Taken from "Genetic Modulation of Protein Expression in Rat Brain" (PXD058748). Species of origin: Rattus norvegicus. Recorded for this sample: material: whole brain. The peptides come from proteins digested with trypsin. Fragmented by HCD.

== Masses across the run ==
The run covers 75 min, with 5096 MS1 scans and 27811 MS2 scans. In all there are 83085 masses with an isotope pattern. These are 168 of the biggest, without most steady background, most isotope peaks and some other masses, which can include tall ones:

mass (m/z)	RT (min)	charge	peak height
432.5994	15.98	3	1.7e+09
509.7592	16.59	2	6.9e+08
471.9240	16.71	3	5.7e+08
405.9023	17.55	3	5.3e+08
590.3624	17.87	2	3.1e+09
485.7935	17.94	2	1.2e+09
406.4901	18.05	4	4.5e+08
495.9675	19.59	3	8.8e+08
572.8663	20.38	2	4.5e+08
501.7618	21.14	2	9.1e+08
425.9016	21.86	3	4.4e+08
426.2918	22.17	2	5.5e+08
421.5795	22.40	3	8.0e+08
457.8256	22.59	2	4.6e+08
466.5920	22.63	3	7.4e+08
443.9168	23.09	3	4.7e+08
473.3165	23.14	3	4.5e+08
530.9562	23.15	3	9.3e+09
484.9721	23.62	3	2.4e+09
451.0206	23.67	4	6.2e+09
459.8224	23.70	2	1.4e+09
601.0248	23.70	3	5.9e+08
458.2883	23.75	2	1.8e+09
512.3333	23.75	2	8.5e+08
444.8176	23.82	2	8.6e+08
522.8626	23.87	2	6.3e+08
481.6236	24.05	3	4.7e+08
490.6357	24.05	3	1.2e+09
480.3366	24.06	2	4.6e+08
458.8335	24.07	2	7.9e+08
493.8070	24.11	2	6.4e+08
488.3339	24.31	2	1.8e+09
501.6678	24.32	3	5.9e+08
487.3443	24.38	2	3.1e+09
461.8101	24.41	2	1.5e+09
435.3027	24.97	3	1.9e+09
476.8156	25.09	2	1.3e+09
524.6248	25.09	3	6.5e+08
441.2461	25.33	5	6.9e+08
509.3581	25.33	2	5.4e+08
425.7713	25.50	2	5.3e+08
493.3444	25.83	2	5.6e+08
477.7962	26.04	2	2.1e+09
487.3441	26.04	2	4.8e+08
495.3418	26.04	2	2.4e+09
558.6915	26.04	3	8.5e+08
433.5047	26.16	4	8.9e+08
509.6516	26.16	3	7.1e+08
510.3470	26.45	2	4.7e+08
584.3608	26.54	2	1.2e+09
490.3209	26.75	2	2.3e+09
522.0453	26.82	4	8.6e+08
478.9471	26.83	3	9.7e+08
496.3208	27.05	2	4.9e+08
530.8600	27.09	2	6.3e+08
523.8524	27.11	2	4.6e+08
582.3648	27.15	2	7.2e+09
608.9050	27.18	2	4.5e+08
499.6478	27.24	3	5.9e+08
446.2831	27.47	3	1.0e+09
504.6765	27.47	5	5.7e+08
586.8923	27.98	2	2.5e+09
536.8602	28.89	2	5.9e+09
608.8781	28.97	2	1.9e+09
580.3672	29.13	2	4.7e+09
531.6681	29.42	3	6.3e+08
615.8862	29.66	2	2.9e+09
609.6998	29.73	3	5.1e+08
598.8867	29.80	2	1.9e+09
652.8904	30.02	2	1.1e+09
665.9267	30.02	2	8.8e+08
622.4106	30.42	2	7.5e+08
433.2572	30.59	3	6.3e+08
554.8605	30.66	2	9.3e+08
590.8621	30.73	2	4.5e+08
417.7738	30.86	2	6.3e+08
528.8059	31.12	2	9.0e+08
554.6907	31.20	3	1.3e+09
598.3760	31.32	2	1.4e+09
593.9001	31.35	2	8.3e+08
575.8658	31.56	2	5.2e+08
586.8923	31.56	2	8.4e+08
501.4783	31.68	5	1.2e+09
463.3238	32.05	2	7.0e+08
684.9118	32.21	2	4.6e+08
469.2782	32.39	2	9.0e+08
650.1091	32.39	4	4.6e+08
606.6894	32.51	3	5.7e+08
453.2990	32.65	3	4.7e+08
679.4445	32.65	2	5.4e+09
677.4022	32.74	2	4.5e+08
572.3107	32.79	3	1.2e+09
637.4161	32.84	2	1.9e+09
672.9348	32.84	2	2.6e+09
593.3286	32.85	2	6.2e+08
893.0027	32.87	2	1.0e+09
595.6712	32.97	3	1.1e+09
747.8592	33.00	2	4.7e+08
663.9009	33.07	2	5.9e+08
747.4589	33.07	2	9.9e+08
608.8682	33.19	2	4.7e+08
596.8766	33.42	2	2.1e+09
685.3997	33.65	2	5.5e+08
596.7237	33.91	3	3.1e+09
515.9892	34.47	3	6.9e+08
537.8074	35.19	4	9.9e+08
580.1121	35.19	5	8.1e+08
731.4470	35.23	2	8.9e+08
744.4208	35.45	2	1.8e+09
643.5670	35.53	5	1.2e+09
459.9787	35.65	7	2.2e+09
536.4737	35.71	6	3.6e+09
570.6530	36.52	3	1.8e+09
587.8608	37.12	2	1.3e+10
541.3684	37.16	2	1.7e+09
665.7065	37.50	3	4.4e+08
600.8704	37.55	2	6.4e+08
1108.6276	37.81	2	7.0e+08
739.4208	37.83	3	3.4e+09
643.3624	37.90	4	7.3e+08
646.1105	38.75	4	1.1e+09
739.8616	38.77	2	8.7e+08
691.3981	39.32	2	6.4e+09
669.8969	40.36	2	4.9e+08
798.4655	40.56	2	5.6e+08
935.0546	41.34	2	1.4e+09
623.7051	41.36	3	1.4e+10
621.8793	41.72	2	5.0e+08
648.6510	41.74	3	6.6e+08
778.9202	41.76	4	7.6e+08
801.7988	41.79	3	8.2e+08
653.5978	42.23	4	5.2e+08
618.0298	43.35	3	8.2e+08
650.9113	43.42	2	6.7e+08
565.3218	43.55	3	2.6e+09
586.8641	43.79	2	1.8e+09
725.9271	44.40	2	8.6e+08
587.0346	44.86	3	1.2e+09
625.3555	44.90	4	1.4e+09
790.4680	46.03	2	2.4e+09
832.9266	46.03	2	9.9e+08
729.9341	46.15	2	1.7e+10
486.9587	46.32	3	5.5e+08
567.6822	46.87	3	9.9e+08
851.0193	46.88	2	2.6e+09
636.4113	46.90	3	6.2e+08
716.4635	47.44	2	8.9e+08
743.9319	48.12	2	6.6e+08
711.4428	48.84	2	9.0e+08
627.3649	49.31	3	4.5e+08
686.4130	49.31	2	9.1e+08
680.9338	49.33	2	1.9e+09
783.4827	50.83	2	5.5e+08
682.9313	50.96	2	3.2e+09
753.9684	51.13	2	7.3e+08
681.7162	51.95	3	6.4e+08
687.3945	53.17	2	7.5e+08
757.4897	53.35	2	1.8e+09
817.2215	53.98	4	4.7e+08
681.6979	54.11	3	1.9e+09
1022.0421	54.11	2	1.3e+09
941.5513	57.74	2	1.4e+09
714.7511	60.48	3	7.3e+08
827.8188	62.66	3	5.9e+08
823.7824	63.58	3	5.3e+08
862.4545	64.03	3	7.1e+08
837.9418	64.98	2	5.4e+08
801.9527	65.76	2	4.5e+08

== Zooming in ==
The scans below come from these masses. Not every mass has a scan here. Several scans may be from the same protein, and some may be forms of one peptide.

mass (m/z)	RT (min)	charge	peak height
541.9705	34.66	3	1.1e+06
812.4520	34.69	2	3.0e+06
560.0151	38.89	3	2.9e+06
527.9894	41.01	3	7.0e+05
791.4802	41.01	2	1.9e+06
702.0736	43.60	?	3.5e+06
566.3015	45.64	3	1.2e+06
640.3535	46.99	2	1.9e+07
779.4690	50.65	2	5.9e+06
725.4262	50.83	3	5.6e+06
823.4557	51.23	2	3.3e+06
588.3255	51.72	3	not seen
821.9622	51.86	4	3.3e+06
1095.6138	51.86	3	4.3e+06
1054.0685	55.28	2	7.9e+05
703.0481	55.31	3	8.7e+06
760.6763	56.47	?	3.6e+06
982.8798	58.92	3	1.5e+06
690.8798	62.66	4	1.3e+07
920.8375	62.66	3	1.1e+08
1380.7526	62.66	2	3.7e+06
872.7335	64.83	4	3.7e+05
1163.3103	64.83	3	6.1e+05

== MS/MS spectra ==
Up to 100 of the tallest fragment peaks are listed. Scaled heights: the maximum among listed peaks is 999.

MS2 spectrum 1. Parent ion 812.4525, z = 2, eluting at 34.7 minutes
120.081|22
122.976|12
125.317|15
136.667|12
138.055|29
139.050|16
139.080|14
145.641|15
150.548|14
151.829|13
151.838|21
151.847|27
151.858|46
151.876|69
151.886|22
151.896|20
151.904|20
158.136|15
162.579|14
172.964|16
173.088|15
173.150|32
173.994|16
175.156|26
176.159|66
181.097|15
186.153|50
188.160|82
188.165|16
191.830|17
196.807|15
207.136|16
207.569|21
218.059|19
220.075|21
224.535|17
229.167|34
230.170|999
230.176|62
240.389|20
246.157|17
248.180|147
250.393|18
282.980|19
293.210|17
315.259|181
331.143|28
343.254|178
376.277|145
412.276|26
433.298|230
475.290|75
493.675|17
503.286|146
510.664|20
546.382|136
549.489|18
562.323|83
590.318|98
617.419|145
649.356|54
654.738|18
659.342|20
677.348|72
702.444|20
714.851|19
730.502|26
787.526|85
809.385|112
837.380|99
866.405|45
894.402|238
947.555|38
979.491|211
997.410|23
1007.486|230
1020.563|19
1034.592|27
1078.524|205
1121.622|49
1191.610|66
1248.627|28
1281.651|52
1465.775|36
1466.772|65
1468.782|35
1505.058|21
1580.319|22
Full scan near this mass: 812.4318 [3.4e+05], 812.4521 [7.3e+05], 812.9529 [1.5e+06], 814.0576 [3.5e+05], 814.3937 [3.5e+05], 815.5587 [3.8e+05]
Marked peaks: 230.17 = intact tag | 894.40 = b6 | 1007.49 = b7 | 433.30 = y2 | 979.49 = a7 | 1078.52 = b8 | 315.26 = a1 | 343.25 = b1 | 503.29 = b2 | 376.28 = y1 | 617.42 = y4 | 546.38 = y3 | 809.39 = a5 | 837.38 = b5 | 590.32 = b3 | 787.53 = y6 | 562.32 = a3 | 475.29 = a2 | 677.35 = b4 | 1191.61 = b9 | 649.36 = a4 | 1281.65 = y10 | 1121.62 = y9 | 866.41 = a6 | 947.56 = y7 | 331.14 = int C[+57.0215]GL | 1248.63 = b10 | 1034.59 = y8 | 730.50 = y5 | 659.34 = b4-H2O | 218.06 = int C[+57.0215]G
Shortlist:
1) [+229.1629]-LC[+57.0215]SSC[+57.0215]GLALGK[+229.1629], 99%

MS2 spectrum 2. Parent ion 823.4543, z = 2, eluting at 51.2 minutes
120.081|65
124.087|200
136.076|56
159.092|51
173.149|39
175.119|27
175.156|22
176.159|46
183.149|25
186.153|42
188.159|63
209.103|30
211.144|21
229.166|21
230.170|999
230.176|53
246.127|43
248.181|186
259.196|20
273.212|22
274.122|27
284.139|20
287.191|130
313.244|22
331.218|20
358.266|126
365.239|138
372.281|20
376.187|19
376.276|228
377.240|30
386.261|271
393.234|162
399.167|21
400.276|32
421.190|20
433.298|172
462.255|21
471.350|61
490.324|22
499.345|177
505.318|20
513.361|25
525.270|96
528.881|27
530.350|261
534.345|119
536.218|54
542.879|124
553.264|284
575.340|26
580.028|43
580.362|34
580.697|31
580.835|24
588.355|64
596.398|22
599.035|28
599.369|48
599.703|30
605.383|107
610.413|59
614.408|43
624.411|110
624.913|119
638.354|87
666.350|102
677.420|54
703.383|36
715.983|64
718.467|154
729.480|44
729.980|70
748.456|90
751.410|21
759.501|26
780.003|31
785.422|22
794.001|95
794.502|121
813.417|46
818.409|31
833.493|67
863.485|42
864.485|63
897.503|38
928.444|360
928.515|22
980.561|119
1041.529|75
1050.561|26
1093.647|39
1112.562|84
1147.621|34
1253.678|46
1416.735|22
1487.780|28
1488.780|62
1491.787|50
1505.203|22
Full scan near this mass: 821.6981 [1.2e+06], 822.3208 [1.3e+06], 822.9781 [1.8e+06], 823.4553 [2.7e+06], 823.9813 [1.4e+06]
Marked peaks: 230.17 = intact tag | 928.44 = b5 | 553.26 = b2 | 376.28 = y1 | 433.30 = y2 | 393.23 = b1 | 718.47 = y5 | 365.24 = a1 | 358.27 = y1-H2O | 534.35 = y3 | 980.56 = y7 | 605.38 = y4 | 666.35 = b3 | 525.27 = a2 | 638.35 = a3 | 1112.56 = b7 | 1041.53 = b6 | 833.49 = y6 | 120.08 = Imm-F | 588.36 = y4-NH3 | 136.08 = Imm-Y | 536.22 = int C[+57.0215]IFD | 813.42 = b4 | 1253.68 = y9 | 1093.65 = y8 | 785.42 = a4 | 421.19 = int C[+57.0215]IF | 376.19 = int IFD
Shortlist:
1) [+229.1629]-YC[+57.0215]IFDLATGK[+229.1629], 99%

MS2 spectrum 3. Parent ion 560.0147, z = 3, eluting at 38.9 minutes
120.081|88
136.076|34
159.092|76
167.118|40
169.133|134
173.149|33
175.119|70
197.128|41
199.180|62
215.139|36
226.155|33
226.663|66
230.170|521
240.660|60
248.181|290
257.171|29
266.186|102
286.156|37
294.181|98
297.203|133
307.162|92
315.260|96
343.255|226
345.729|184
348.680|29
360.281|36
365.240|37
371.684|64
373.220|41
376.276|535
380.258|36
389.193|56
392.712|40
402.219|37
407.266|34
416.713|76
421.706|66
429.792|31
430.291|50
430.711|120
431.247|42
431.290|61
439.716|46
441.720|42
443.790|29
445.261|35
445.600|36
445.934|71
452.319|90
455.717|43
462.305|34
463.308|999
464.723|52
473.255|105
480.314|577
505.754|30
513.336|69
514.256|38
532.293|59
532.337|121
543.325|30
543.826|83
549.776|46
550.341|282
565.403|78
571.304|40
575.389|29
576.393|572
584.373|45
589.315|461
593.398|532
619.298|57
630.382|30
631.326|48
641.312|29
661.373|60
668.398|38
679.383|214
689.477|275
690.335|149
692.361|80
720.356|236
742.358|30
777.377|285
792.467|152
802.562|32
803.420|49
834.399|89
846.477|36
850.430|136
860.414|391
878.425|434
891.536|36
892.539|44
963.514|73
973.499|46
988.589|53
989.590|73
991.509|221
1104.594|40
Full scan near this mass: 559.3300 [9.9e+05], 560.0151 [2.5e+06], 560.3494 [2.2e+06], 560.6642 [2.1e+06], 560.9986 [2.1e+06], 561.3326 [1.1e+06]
Marked peaks: 463.31 = y2 | 480.31 = b2 | 376.28 = y1 | 593.40 = b3 | 230.17 = intact tag | 550.34 = y3 | 343.26 = b1 | 679.38 = y4 | 345.73 = b4++ | 792.47 = y5 | 297.20 = b3++ | 294.18 = int PPV | 315.26 = a1 | 452.32 = a2 | 565.40 = a3 | 445.93 = y10+++ | 240.66 = b2++ | 661.37 = y4-H2O | 988.59 = y7 | 668.40 = y10++ | 891.54 = y6 | 462.31 = b2-H2O | 407.27 = int LPPV | 543.33 = y8++ | 443.79 = b6++ | 575.39 = b3-H2O
Shortlist:
1) [+229.1629]-LHLPPVLESSK[+229.1629], 99%

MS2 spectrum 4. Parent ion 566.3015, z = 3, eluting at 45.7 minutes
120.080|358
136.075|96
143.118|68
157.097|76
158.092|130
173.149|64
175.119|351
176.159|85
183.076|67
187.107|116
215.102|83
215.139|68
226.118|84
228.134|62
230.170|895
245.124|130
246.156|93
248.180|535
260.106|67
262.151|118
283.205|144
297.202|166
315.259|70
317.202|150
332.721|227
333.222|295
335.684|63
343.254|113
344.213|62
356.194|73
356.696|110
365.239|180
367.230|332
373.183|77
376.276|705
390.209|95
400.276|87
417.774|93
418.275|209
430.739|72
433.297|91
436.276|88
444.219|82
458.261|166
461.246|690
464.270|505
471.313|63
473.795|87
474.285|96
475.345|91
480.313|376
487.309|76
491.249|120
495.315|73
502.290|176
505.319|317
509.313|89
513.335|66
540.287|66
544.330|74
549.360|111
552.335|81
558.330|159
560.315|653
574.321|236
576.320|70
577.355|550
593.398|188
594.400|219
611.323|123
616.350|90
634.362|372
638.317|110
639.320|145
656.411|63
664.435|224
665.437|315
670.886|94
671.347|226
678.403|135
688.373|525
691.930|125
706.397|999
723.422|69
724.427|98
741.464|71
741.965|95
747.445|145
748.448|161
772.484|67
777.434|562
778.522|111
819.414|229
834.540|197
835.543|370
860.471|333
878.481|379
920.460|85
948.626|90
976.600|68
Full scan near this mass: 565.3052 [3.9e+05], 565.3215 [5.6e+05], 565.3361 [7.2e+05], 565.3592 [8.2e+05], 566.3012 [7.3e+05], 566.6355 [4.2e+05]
Marked peaks: 706.40 = b4 | 230.17 = intact tag | 461.25 = y4 | 560.32 = y5 | 777.43 = b5 | 577.36 = b3 | 688.37 = y6 | 464.27 = b2 | 878.48 = b6 | 120.08 = Imm-F | 175.12 = y1 | 860.47 = b6-H2O | 819.41 = y7 | 671.35 = y6-NH3 | 317.20 = b1 | 678.40 = a4 | 245.12 = y2-NH3 | 158.09 = y1-NH3 | 262.15 = y2 | 549.36 = a3 | 390.21 = y3 | 436.28 = a2 | 920.46 = y8 | 444.22 = y4-NH3 | 373.18 = y3-NH3 | 335.68 = y6-H2O++
Shortlist:
1) [+229.1629]-SFLEATMQVAQSR, 99%

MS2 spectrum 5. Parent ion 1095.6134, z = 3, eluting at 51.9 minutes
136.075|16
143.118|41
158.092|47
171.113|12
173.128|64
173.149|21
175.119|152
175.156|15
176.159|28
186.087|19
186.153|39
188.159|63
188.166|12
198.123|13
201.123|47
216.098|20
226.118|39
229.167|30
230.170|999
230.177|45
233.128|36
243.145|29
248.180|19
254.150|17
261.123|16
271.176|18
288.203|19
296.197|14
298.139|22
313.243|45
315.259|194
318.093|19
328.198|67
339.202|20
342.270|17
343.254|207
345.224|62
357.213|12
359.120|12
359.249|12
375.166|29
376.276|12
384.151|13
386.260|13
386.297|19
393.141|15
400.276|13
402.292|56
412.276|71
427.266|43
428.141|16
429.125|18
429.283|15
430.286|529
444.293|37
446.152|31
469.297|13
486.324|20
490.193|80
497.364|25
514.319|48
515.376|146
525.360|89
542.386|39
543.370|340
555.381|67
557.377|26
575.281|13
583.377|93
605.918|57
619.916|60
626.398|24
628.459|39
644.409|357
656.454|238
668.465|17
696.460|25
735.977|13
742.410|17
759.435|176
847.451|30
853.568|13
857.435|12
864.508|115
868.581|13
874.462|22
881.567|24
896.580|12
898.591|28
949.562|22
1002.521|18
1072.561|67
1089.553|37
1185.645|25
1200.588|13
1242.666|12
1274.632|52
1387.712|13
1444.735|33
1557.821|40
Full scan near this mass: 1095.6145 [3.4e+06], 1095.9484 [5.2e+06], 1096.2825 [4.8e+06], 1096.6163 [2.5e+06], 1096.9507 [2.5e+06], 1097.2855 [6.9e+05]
Marked peaks: 230.17 = intact tag | 430.29 = b2 | 644.41 = y6 | 543.37 = b3 | 656.45 = b4 | 343.25 = b1 | 315.26 = a1 | 759.44 = y7 | 175.12 = y1 | 515.38 = a3 | 864.51 = b11++ | 583.38 = int PQK[+229.1629] | 525.36 = b3-H2O | 490.19 = int PYND | 412.28 = b2-H2O | 328.20 = y3-NH3 | 173.13 = int SI-CO | 345.22 = y3 | 619.92 = b7++ | 402.29 = a2 | 1274.63 = y12 | 201.12 = int SI | 158.09 = y1-NH3 | 427.27 = y4-NH3 | 143.12 = int IG-CO | 1557.82 = y15 | 628.46 = a4 | 226.12 = int PQ | 1089.55 = y10 | 444.29 = y4 | 233.13 = int PY-CO | 1444.74 = y14 | 446.15 = int SQDD | 375.17 = int PYN | 557.38 = y5 | 696.46 = int LPQK[+229.1629] | 626.40 = y6-H2O | 881.57 = b6 | 949.56 = b13++ | 874.46 = y8 | 339.20 = int LPQ | 486.32 = int QK[+229.1629] | 216.10 = int QS | 288.20 = y2 | 186.09 = int GQ | 318.09 = int DDS | 271.18 = y2-NH3 | 1002.52 = y9 | 742.41 = y7-NH3 | 261.12 = int PY | 136.08 = Imm-Y | 393.14 = int YND | 198.12 = int PQ-CO | 1387.71 = y13 | 853.57 = a6 | 1200.59 = y11-NH3 | 357.21 = int SIVG | 171.11 = int IG | 359.12 = int QDD | 857.44 = y8-NH3
Shortlist:
1) [+229.1629]-ISILPQK[+229.1629]PYNDIGIGQSQDDSIVGLR, 99%

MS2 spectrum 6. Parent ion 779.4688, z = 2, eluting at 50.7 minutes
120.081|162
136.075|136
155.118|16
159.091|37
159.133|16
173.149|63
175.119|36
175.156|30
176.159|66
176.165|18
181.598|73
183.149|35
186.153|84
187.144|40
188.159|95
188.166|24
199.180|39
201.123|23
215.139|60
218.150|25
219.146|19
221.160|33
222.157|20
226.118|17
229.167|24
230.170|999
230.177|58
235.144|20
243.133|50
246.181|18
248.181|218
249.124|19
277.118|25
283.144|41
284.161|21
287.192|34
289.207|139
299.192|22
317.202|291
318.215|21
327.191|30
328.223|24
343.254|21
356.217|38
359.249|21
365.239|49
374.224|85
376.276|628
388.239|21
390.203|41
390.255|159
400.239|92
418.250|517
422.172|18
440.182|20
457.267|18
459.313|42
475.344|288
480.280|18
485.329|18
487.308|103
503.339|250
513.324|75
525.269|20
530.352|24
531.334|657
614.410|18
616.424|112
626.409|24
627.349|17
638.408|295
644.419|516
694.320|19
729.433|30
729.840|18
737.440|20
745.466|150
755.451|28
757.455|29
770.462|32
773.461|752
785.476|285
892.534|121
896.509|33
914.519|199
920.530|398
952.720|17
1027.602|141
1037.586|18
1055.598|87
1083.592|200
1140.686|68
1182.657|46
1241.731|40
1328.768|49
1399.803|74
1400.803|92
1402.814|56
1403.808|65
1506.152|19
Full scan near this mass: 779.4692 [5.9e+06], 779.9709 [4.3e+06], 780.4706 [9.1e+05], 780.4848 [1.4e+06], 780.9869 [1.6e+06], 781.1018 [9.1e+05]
Marked peaks: 230.17 = intact tag | 773.46 = b5 | 531.33 = b3 | 376.28 = y1 | 418.25 = b2 | 644.42 = b4 | 920.53 = b6 | 638.41 = y3 | 317.20 = b1 | 475.34 = y2 | 785.48 = y4 | 503.34 = a3 | 1083.59 = b7 | 914.52 = y5 | 120.08 = Imm-F | 390.26 = a2 | 745.47 = a5 | 1027.60 = y6 | 289.21 = a1 | 136.08 = Imm-Y | 892.53 = a6 | 616.42 = a4 | 400.24 = b2-H2O | 1055.60 = a7 | 513.32 = b3-H2O | 1140.69 = y7 | 215.14 = int TL | 243.13 = int LE | 1182.66 = b8 | 390.20 = int LEF | 187.14 = int TL-CO | 1241.73 = y8 | 356.22 = int LLE | 896.51 = y5-H2O | 770.46 = precursor-H2O++ | 755.45 = b5-H2O | 277.12 = int EF | 328.22 = int TLL | 626.41 = b4-H2O | 359.25 = y1-NH3 | 440.18 = int EFY | 249.12 = int EF-CO | 422.17 = int EFY-H2O | 457.27 = int TLLE
Shortlist:
1) [+229.1629]-STLLEFYVK[+229.1629], 99%

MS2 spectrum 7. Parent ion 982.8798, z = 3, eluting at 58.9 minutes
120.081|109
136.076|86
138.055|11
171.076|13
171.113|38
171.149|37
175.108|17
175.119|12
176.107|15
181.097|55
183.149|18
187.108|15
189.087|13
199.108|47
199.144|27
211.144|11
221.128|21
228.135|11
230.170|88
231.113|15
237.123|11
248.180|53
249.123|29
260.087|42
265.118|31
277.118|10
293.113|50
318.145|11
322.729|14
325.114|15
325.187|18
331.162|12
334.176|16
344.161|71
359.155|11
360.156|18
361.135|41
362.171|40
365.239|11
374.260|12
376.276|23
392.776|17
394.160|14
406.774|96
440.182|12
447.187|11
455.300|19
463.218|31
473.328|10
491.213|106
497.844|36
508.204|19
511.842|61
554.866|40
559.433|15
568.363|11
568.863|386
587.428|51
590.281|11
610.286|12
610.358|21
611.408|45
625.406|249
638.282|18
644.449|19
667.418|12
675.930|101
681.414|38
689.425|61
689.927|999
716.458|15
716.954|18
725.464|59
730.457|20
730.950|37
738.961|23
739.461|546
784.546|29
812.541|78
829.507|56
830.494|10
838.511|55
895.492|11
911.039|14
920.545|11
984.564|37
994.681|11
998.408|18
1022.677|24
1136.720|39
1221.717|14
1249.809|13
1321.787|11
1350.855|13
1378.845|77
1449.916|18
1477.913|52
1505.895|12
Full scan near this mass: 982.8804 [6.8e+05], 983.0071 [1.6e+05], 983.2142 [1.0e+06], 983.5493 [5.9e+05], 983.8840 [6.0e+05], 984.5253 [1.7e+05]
Marked peaks: 689.93 = b9++ | 739.46 = b10++ | 568.86 = b7++ | 625.41 = b8++ | 120.08 = Imm-F | 491.21 = int PTYE | 406.77 = b4++ | 230.17 = intact tag | 136.08 = Imm-Y | 812.54 = b4 | 1378.85 = b9 | 344.16 = int PTY-H2O | 511.84 = b6++ | 829.51 = b12-H2O++ | 181.10 = int PT-H2O | 838.51 = b12++ | 1477.91 = b10 | 587.43 = b1 | 293.11 = int YE | 199.11 = int PT | 260.09 = int SGD | 361.14 = int TSGD | 362.17 = int PTY | 1136.72 = b7 | 171.11 = int PT-CO | 681.41 = b9-NH3++ | 171.15 = int VV-CO | 730.95 = b10-NH3++ | 984.56 = b14++ | 265.12 = int TY | 784.55 = a4 | 249.12 = int FT | 199.14 = int VV | 1022.68 = b6 | 221.13 = int FT-CO | 730.46 = b10-H2O++ | 644.45 = b2 | 455.30 = b5++ | 325.19 = int PLN | 183.15 = int PL-CO | 1449.92 = a10 | 638.28 = int PTYEF | 175.11 = y2 | 231.11 = int FT-H2O | 559.43 = a1 | 911.04 = b13-H2O++ | 322.73 = b2++ | 394.16 = int TYE | 189.09 = int TS | 171.08 = int TS-H2O | 1350.86 = a9 | 1249.81 = b8 | 440.18 = int YEF | 994.68 = a6 | 237.12 = int TY-CO | 359.16 = int SGDV | 211.14 = int PL | 228.14 = int LN | 277.12 = int EF
Shortlist:
1) [+229.1629]-K[+229.1629]GPAPLNLEVPTYEFTSGDVVVVG, 99%

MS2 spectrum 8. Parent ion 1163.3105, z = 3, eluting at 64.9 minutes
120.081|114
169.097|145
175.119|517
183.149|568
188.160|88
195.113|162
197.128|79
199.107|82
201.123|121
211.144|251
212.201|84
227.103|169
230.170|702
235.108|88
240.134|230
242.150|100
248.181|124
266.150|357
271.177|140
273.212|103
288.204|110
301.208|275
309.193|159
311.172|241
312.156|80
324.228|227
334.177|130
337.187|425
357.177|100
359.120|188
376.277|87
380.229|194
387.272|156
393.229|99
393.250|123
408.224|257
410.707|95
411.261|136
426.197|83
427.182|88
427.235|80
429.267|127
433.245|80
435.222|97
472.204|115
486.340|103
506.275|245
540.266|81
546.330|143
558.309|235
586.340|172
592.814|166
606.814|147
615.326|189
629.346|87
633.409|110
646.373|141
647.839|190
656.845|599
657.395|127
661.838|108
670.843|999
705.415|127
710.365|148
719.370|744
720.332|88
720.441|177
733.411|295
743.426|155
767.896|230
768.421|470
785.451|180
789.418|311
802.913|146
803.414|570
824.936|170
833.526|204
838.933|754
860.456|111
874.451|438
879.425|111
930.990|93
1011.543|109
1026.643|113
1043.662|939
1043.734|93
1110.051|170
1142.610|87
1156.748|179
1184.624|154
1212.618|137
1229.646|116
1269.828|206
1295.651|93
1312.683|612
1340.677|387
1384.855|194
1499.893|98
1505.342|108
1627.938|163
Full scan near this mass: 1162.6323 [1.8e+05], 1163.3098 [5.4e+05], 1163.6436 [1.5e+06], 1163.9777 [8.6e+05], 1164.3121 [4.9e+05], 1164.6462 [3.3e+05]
Marked peaks: 670.84 = b11++ | 1043.66 = y9 | 838.93 = b15++ | 719.37 = b12++ | 230.17 = intact tag | 1312.68 = a11 | 803.41 = b14++ | 183.15 = int LP-CO | 175.12 = y1 | 768.42 = b5-NH3 | 874.45 = b16++ | 337.19 = int PPAA | 1340.68 = b11 | 266.15 = int PPA | 301.21 = b1 | 408.22 = int PPAAA | 211.14 = int LP | 506.28 = b7++ | 311.17 = int PAAA | 558.31 = b3 | 240.13 = int PAA | 767.90 = b13++ | 324.23 = int LLP | 1269.83 = y11 | 833.53 = y7 | 1384.86 = y12 | 359.12 = int GADD | 785.45 = b5 | 1156.75 = y10 | 720.44 = y6 | 1110.05 = b21++ | 227.10 = int PE | 1627.94 = y15 | 195.11 = int PP | 387.27 = y3 | 1184.62 = a10 | 710.37 = b12-H2O++ | 606.81 = b10++ | 169.10 = int PA | 271.18 = y2-NH3 | 1212.62 = b10 | 411.26 = b2-H2O | 334.18 = int SFV | 429.27 = b2 | 657.40 = int PILSFV | 201.12 = int LS | 120.08 = Imm-F | 1026.64 = y9-NH3 | 633.41 = y5 | 288.20 = y2 | 1011.54 = b7 | 661.84 = b11-H2O++ | 486.34 = y4 | 273.21 = a1 | 357.18 = int IGAD | 242.15 = int AIG | 393.23 = b5++ | 1499.89 = y13 | 930.99 = b17++ | 235.11 = int SF | 629.35 = b4 | 199.11 = int PE-CO | 433.25 = b6-NH3++
Shortlist:
1) [+229.1629]-AQEARPEGGSQPPAAAIGADDLLPILSFVVLR, 99%

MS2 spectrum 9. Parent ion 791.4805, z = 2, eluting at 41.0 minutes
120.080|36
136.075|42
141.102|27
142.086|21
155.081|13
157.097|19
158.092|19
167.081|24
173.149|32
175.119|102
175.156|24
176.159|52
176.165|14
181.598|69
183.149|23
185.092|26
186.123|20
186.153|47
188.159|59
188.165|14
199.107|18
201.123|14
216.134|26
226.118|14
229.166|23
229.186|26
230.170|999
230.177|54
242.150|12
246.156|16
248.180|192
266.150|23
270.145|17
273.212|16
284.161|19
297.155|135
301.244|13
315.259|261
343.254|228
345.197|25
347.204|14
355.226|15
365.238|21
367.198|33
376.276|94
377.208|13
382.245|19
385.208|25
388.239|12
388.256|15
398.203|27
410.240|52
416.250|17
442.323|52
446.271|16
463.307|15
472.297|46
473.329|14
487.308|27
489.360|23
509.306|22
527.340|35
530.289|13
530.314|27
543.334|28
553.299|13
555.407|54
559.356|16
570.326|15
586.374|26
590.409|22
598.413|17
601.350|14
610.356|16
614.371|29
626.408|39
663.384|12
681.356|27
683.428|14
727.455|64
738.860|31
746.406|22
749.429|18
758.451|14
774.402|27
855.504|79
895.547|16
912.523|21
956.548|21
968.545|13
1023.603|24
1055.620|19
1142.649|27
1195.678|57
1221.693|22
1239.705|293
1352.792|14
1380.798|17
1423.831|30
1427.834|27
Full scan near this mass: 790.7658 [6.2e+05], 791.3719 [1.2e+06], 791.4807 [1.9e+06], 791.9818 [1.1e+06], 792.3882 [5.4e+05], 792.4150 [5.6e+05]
Marked peaks: 230.17 = intact tag | 1239.71 = y12 | 315.26 = a1 | 343.25 = b1 | 297.16 = int PAQ | 175.12 = y1 | 855.50 = y8 | 727.46 = b5 | 410.24 = int PAQI | 626.41 = b4 | 527.34 = b3 | 1142.65 = y11 | 398.20 = int TPAQ | 385.21 = int PSVT | 1023.60 = b8 | 266.15 = int PSV-H2O | 1221.69 = y12-H2O | 509.31 = int PAQIV | 956.55 = y9 | 284.16 = int PSV | 1055.62 = y10 | 158.09 = y1-NH3 | 270.15 = int TPA | 598.41 = a4 | 610.36 = int PAQIVT | 559.36 = y5 | 895.55 = b7 | 446.27 = y4 | 246.16 = y2 | 347.20 = y3 | 758.45 = y7 | 553.30 = int PSVTPA
Shortlist:
1) [+229.1629]-LPSVTPAQIVTAR, 99%

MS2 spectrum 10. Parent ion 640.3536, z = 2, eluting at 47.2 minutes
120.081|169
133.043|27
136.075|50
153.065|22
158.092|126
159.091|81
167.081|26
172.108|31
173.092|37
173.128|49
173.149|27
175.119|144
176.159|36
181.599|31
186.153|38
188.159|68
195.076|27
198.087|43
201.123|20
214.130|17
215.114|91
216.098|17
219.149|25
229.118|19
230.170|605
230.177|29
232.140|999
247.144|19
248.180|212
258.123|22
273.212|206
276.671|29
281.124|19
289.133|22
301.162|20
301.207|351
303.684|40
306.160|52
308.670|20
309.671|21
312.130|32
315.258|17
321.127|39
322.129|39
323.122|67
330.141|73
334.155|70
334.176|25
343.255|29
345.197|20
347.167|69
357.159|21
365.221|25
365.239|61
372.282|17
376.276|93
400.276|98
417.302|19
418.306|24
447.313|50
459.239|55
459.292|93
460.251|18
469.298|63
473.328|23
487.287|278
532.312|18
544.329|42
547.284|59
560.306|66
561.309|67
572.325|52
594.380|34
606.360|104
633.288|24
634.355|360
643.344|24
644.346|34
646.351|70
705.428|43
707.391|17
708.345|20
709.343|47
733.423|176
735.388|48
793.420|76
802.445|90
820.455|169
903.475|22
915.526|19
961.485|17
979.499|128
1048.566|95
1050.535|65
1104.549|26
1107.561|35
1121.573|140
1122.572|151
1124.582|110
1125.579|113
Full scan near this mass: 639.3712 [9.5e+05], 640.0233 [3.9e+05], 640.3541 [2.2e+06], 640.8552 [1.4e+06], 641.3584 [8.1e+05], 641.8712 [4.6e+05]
Marked peaks: 232.14 = y2 | 230.17 = intact tag | 634.36 = b3 | 301.21 = b1 | 487.29 = b2 | 273.21 = a1 | 733.42 = b4 | 120.08 = Imm-F | 820.46 = b5 | 175.12 = y1 | 979.50 = y8 | 158.09 = y1-NH3 | 606.36 = a3 | 1048.57 = b7 | 459.29 = a2 | 215.11 = y2-NH3 | 802.45 = b5-H2O | 159.09 = Imm-W | 793.42 = y7 | 330.14 = y3-NH3 | 646.35 = y6 | 334.16 = int WF | 347.17 = y3 | 547.28 = y5 | 306.16 = int WF-CO | 173.13 = int SL-CO | 705.43 = a4 | 219.15 = int FV-CO | 334.18 = int FVS | 201.12 = int SL | 229.12 = int LD | 915.53 = b6-H2O | 247.14 = int FV | 460.25 = y4 | 214.13 = y2-H2O | 961.49 = y8-H2O
Shortlist:
1) [+229.1629]-AWFVSLDGR, 99%

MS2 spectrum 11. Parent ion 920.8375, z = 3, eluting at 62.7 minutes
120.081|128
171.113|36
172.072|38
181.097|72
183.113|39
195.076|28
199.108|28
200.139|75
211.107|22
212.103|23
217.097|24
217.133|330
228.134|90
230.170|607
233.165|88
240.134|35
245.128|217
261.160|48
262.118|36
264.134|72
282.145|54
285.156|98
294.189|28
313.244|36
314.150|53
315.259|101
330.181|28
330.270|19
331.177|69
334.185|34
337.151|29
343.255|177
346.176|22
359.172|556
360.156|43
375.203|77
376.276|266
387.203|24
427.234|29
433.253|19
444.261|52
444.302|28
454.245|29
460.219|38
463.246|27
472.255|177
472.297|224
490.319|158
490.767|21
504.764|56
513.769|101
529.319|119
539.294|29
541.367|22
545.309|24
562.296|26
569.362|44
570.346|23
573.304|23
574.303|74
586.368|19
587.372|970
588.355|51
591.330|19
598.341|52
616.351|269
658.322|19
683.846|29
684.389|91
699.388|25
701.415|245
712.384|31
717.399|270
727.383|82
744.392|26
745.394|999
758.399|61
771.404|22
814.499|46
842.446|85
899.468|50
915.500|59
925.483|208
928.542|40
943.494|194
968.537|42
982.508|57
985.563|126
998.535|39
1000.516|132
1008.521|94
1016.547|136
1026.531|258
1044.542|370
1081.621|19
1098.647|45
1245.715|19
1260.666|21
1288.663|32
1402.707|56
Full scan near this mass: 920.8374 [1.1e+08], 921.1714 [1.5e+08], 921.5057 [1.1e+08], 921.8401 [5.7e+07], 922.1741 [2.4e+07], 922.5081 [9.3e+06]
Marked peaks: 745.39 = b5 | 587.37 = y3 | 230.17 = intact tag | 359.17 = int PFN | 1044.54 = b8 | 217.13 = int PF-CO | 717.40 = a5 | 616.35 = b4 | 376.28 = y1 | 1026.53 = b8-H2O | 701.42 = y4 | 472.30 = b2 | 245.13 = int PF | 925.48 = b7-H2O | 943.49 = b7 | 472.26 = int PFNL | 343.26 = b1 | 490.32 = y2 | 1016.55 = a8 | 120.08 = Imm-F | 985.56 = y7 | 529.32 = b3 | 315.26 = a1 | 285.16 = int IGN | 684.39 = y4-NH3 | 228.13 = int NL | 233.17 = int LF-CO | 842.45 = b6 | 727.38 = b5-H2O | 375.20 = int FNL | 200.14 = int NL-CO | 181.10 = int PT-H2O | 915.50 = a7 | 1402.71 = b11 | 598.34 = b4-H2O | 588.36 = a4 | 261.16 = int LF | 814.50 = y5 | 1098.65 = y8 | 569.36 = y3-H2O | 968.54 = y7-NH3 | 928.54 = y6 | 460.22 = int TPFN | 172.07 = int GN | 171.11 = int IG | 262.12 = int FN | 1288.66 = b10 | 444.30 = a2 | 294.19 = y3++ | 199.11 = int PT | 570.35 = y3-NH3 | 212.10 = int NP | 346.18 = int TPF | 1260.67 = a10 | 1245.72 = y9 | 1081.62 = y8-NH3 | 658.32 = int PTTPFN
Shortlist:
1) [+229.1629]-IEGSEPTTPFNLFIGNLNPNK[+229.1629], 99%

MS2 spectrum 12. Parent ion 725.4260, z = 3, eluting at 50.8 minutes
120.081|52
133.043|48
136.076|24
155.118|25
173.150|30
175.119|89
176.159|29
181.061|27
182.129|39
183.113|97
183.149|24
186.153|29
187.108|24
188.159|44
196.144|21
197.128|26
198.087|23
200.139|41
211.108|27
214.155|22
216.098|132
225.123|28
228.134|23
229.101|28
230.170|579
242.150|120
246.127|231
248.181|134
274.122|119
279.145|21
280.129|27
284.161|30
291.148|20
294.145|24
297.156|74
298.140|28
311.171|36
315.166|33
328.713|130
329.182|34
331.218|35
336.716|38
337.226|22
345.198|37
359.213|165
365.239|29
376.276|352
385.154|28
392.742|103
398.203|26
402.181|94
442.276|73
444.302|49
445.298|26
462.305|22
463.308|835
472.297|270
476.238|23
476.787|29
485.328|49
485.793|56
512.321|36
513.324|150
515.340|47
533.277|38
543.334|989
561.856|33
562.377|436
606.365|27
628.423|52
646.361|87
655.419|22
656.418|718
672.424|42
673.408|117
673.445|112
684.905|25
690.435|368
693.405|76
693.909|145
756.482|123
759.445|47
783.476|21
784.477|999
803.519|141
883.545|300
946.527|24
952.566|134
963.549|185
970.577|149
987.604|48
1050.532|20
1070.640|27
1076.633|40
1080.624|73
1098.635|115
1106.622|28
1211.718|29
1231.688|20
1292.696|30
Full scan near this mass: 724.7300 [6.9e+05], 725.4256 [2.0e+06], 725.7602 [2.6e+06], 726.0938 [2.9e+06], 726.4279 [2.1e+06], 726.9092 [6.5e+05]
Marked peaks: 784.48 = b5 | 543.33 = b3 | 463.31 = y2 | 656.42 = b4 | 230.17 = intact tag | 562.38 = y3 | 690.44 = y4 | 376.28 = y1 | 883.55 = b6 | 472.30 = b2 | 246.13 = int IC[+57.0215]-CO | 963.55 = y6 | 359.21 = b1 | 970.58 = b7 | 803.52 = y5 | 952.57 = b7-H2O | 216.10 = int SQ | 756.48 = a5 | 242.15 = int LQ | 274.12 = int IC[+57.0215] | 673.41 = y4-NH3 | 1098.64 = b8 | 402.18 = int QIC[+57.0215] | 646.36 = y9++ | 297.16 = int QVS-H2O | 1080.62 = b8-H2O | 628.42 = a4 | 444.30 = a2 | 133.04 = Imm-C(cam) | 515.34 = a3 | 672.42 = y4-H2O | 200.14 = int QV-CO | 1076.63 = y7 | 336.72 = y4-H2O++ | 311.17 = int SQI-H2O | 331.22 = a1 | 329.18 = int SQI | 315.17 = int QVS | 1211.72 = b9 | 1070.64 = a8 | 445.30 = y2-H2O | 187.11 = int VS | 946.53 = y6-NH3 | 198.09 = int SQ-H2O | 228.13 = int QV | 214.16 = int LQ-CO
Shortlist:
1) [+229.1629]-ELALQVSQIC[+57.0215]IQVSK[+229.1629], 99%

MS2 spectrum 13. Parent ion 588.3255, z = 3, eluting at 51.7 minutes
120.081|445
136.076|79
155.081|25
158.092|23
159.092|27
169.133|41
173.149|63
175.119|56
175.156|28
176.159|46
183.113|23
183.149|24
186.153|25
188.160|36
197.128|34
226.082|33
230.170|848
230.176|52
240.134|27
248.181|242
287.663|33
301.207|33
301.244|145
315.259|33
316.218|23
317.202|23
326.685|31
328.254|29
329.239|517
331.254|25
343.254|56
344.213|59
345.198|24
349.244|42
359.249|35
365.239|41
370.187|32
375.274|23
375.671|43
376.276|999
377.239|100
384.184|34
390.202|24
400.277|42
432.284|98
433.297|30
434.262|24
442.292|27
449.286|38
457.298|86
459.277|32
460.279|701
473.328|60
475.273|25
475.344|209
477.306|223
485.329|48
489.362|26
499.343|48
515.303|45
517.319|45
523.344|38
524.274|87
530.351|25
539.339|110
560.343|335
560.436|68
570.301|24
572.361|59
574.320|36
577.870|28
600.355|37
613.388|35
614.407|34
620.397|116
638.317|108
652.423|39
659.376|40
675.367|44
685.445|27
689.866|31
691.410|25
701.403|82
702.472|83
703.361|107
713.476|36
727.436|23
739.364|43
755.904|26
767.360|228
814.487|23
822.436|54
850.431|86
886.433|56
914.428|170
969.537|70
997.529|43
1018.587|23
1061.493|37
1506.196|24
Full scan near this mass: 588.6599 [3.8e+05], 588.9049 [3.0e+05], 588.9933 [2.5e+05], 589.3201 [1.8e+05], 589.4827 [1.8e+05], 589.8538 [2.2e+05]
Marked peaks: 376.28 = y1 | 230.17 = intact tag | 460.28 = b2-CH4SO | 120.08 = Imm-F | 767.36 = b4 | 475.34 = y2 | 914.43 = b5 | 638.32 = b3 | 703.36 = b4-CH4SO | 377.24 = b1 | 524.27 = b2 | 850.43 = b5-CH4SO | 702.47 = y4 | 572.36 = y3-NH3 | 886.43 = a5 | 739.36 = a4 | 349.24 = a1 | 1061.49 = b6 | 574.32 = b3-CH4SO | 359.25 = y1-NH3 | 685.45 = y4-NH3
Shortlist:
1) [+229.1629]-FM[+15.9949]NEFFLNVK[+229.1629], 99%

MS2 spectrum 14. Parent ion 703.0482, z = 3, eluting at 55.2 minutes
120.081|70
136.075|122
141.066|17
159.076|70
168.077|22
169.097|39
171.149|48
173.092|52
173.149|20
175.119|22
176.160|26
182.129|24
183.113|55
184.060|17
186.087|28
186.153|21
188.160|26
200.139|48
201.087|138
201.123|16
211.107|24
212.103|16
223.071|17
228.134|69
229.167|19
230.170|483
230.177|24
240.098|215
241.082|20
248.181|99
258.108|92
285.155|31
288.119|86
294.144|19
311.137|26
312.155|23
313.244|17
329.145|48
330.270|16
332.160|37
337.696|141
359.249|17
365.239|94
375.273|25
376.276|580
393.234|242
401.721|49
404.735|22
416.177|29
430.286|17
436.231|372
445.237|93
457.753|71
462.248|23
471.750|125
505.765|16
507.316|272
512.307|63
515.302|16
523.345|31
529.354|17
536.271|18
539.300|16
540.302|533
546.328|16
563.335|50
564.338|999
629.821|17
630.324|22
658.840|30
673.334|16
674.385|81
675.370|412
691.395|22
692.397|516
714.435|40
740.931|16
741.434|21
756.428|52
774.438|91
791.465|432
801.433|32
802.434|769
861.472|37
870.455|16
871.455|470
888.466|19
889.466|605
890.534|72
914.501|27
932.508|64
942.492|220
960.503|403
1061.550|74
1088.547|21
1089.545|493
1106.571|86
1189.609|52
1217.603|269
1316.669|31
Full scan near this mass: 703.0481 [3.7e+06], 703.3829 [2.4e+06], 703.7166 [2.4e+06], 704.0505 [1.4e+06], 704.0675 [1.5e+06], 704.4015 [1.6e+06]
Marked peaks: 564.34 = y3 | 802.43 = b4 | 889.47 = b5 | 376.28 = y1 | 540.30 = b2 | 692.40 = y4 | 1089.55 = b7 | 230.17 = intact tag | 871.46 = b5-H2O | 791.47 = y5 | 675.37 = a3 | 960.50 = b6 | 507.32 = y2 | 1217.60 = b8 | 393.23 = b1 | 942.49 = b6-H2O | 240.10 = int EQ-H2O | 201.09 = int AE | 136.08 = Imm-Y | 365.24 = a1 | 258.11 = int EQ | 774.44 = y5-NH3 | 288.12 = int SAE | 674.39 = y4-H2O | 1061.55 = a7 | 890.53 = y6 | 120.08 = Imm-F | 159.08 = int SA | 228.13 = int QV | 932.51 = a6 | 512.31 = a2 | 173.09 = int AE-CO | 1189.61 = a8 | 200.14 = int QV-CO | 329.15 = int AEQ | 861.47 = a5 | 285.16 = int VQG | 1316.67 = b9 | 416.18 = int SAEQ | 186.09 = int QG | 311.14 = int FY | 359.25 = y1-NH3 | 141.07 = int SA-H2O | 546.33 = y3-H2O
Shortlist:
1) [+229.1629]-YFYVSAEQVVQGMK[+229.1629], 99%

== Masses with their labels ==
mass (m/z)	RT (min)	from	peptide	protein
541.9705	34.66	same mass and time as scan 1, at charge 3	[+229.1629]-LC[+57.0215]SSC[+57.0215]GLALGK[+229.1629]	Limch1
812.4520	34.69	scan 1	[+229.1629]-LC[+57.0215]SSC[+57.0215]GLALGK[+229.1629]	Limch1
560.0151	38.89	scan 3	[+229.1629]-LHLPPVLESSK[+229.1629]	Fam171a1
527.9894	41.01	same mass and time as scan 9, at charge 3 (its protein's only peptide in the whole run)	[+229.1629]-LPSVTPAQIVTAR	Rsph4a (rests on one peptide)
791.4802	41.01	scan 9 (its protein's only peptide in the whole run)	[+229.1629]-LPSVTPAQIVTAR	Rsph4a (rests on one peptide)
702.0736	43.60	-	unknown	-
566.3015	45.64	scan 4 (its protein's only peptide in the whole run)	[+229.1629]-SFLEATMQVAQSR	Fchsd2 (rests on one peptide)
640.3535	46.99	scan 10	[+229.1629]-AWFVSLDGR	Fam171a1
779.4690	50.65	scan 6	[+229.1629]-STLLEFYVK[+229.1629]	Gcn1
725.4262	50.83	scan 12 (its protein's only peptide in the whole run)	[+229.1629]-ELALQVSQIC[+57.0215]IQVSK[+229.1629]	Ddx6 (rests on one peptide)
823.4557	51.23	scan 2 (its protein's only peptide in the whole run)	[+229.1629]-YC[+57.0215]IFDLATGK[+229.1629]	Ubr5 (rests on one peptide)
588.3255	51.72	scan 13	[+229.1629]-FM[+15.9949]NEFFLNVK[+229.1629]	Cars1
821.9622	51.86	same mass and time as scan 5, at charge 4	[+229.1629]-ISILPQK[+229.1629]PYNDIGIGQSQDDSIVGLR	Rapgef2
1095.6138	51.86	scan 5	[+229.1629]-ISILPQK[+229.1629]PYNDIGIGQSQDDSIVGLR	Rapgef2
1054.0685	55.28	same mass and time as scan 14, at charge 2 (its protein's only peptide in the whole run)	[+229.1629]-YFYVSAEQVVQGMK[+229.1629]	Txndc12 (rests on one peptide)
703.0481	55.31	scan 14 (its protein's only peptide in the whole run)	[+229.1629]-YFYVSAEQVVQGMK[+229.1629]	Txndc12 (rests on one peptide)
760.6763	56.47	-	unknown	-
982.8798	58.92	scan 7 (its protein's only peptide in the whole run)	[+229.1629]-K[+229.1629]GPAPLNLEVPTYEFTSGDVVVVG	Uqcrfs1 (rests on one peptide)
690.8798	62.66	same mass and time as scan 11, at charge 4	[+229.1629]-IEGSEPTTPFNLFIGNLNPNK[+229.1629]	Ncl
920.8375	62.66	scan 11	[+229.1629]-IEGSEPTTPFNLFIGNLNPNK[+229.1629]	Ncl
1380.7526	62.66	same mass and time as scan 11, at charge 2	[+229.1629]-IEGSEPTTPFNLFIGNLNPNK[+229.1629]	Ncl
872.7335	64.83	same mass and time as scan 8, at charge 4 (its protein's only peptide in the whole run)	[+229.1629]-AQEARPEGGSQPPAAAIGADDLLPILSFVVLR	Vps9d1 (rests on one peptide)
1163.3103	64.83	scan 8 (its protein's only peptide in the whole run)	[+229.1629]-AQEARPEGGSQPPAAAIGADDLLPILSFVVLR	Vps9d1 (rests on one peptide)

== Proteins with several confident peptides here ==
- Scans 3 and 10: 2 peptides of Family with sequence similarity 171, member A1 (Fam171a1, A0ABK0M7I5). These scans cover residues 360-370 and 725-733 of its 911 residues.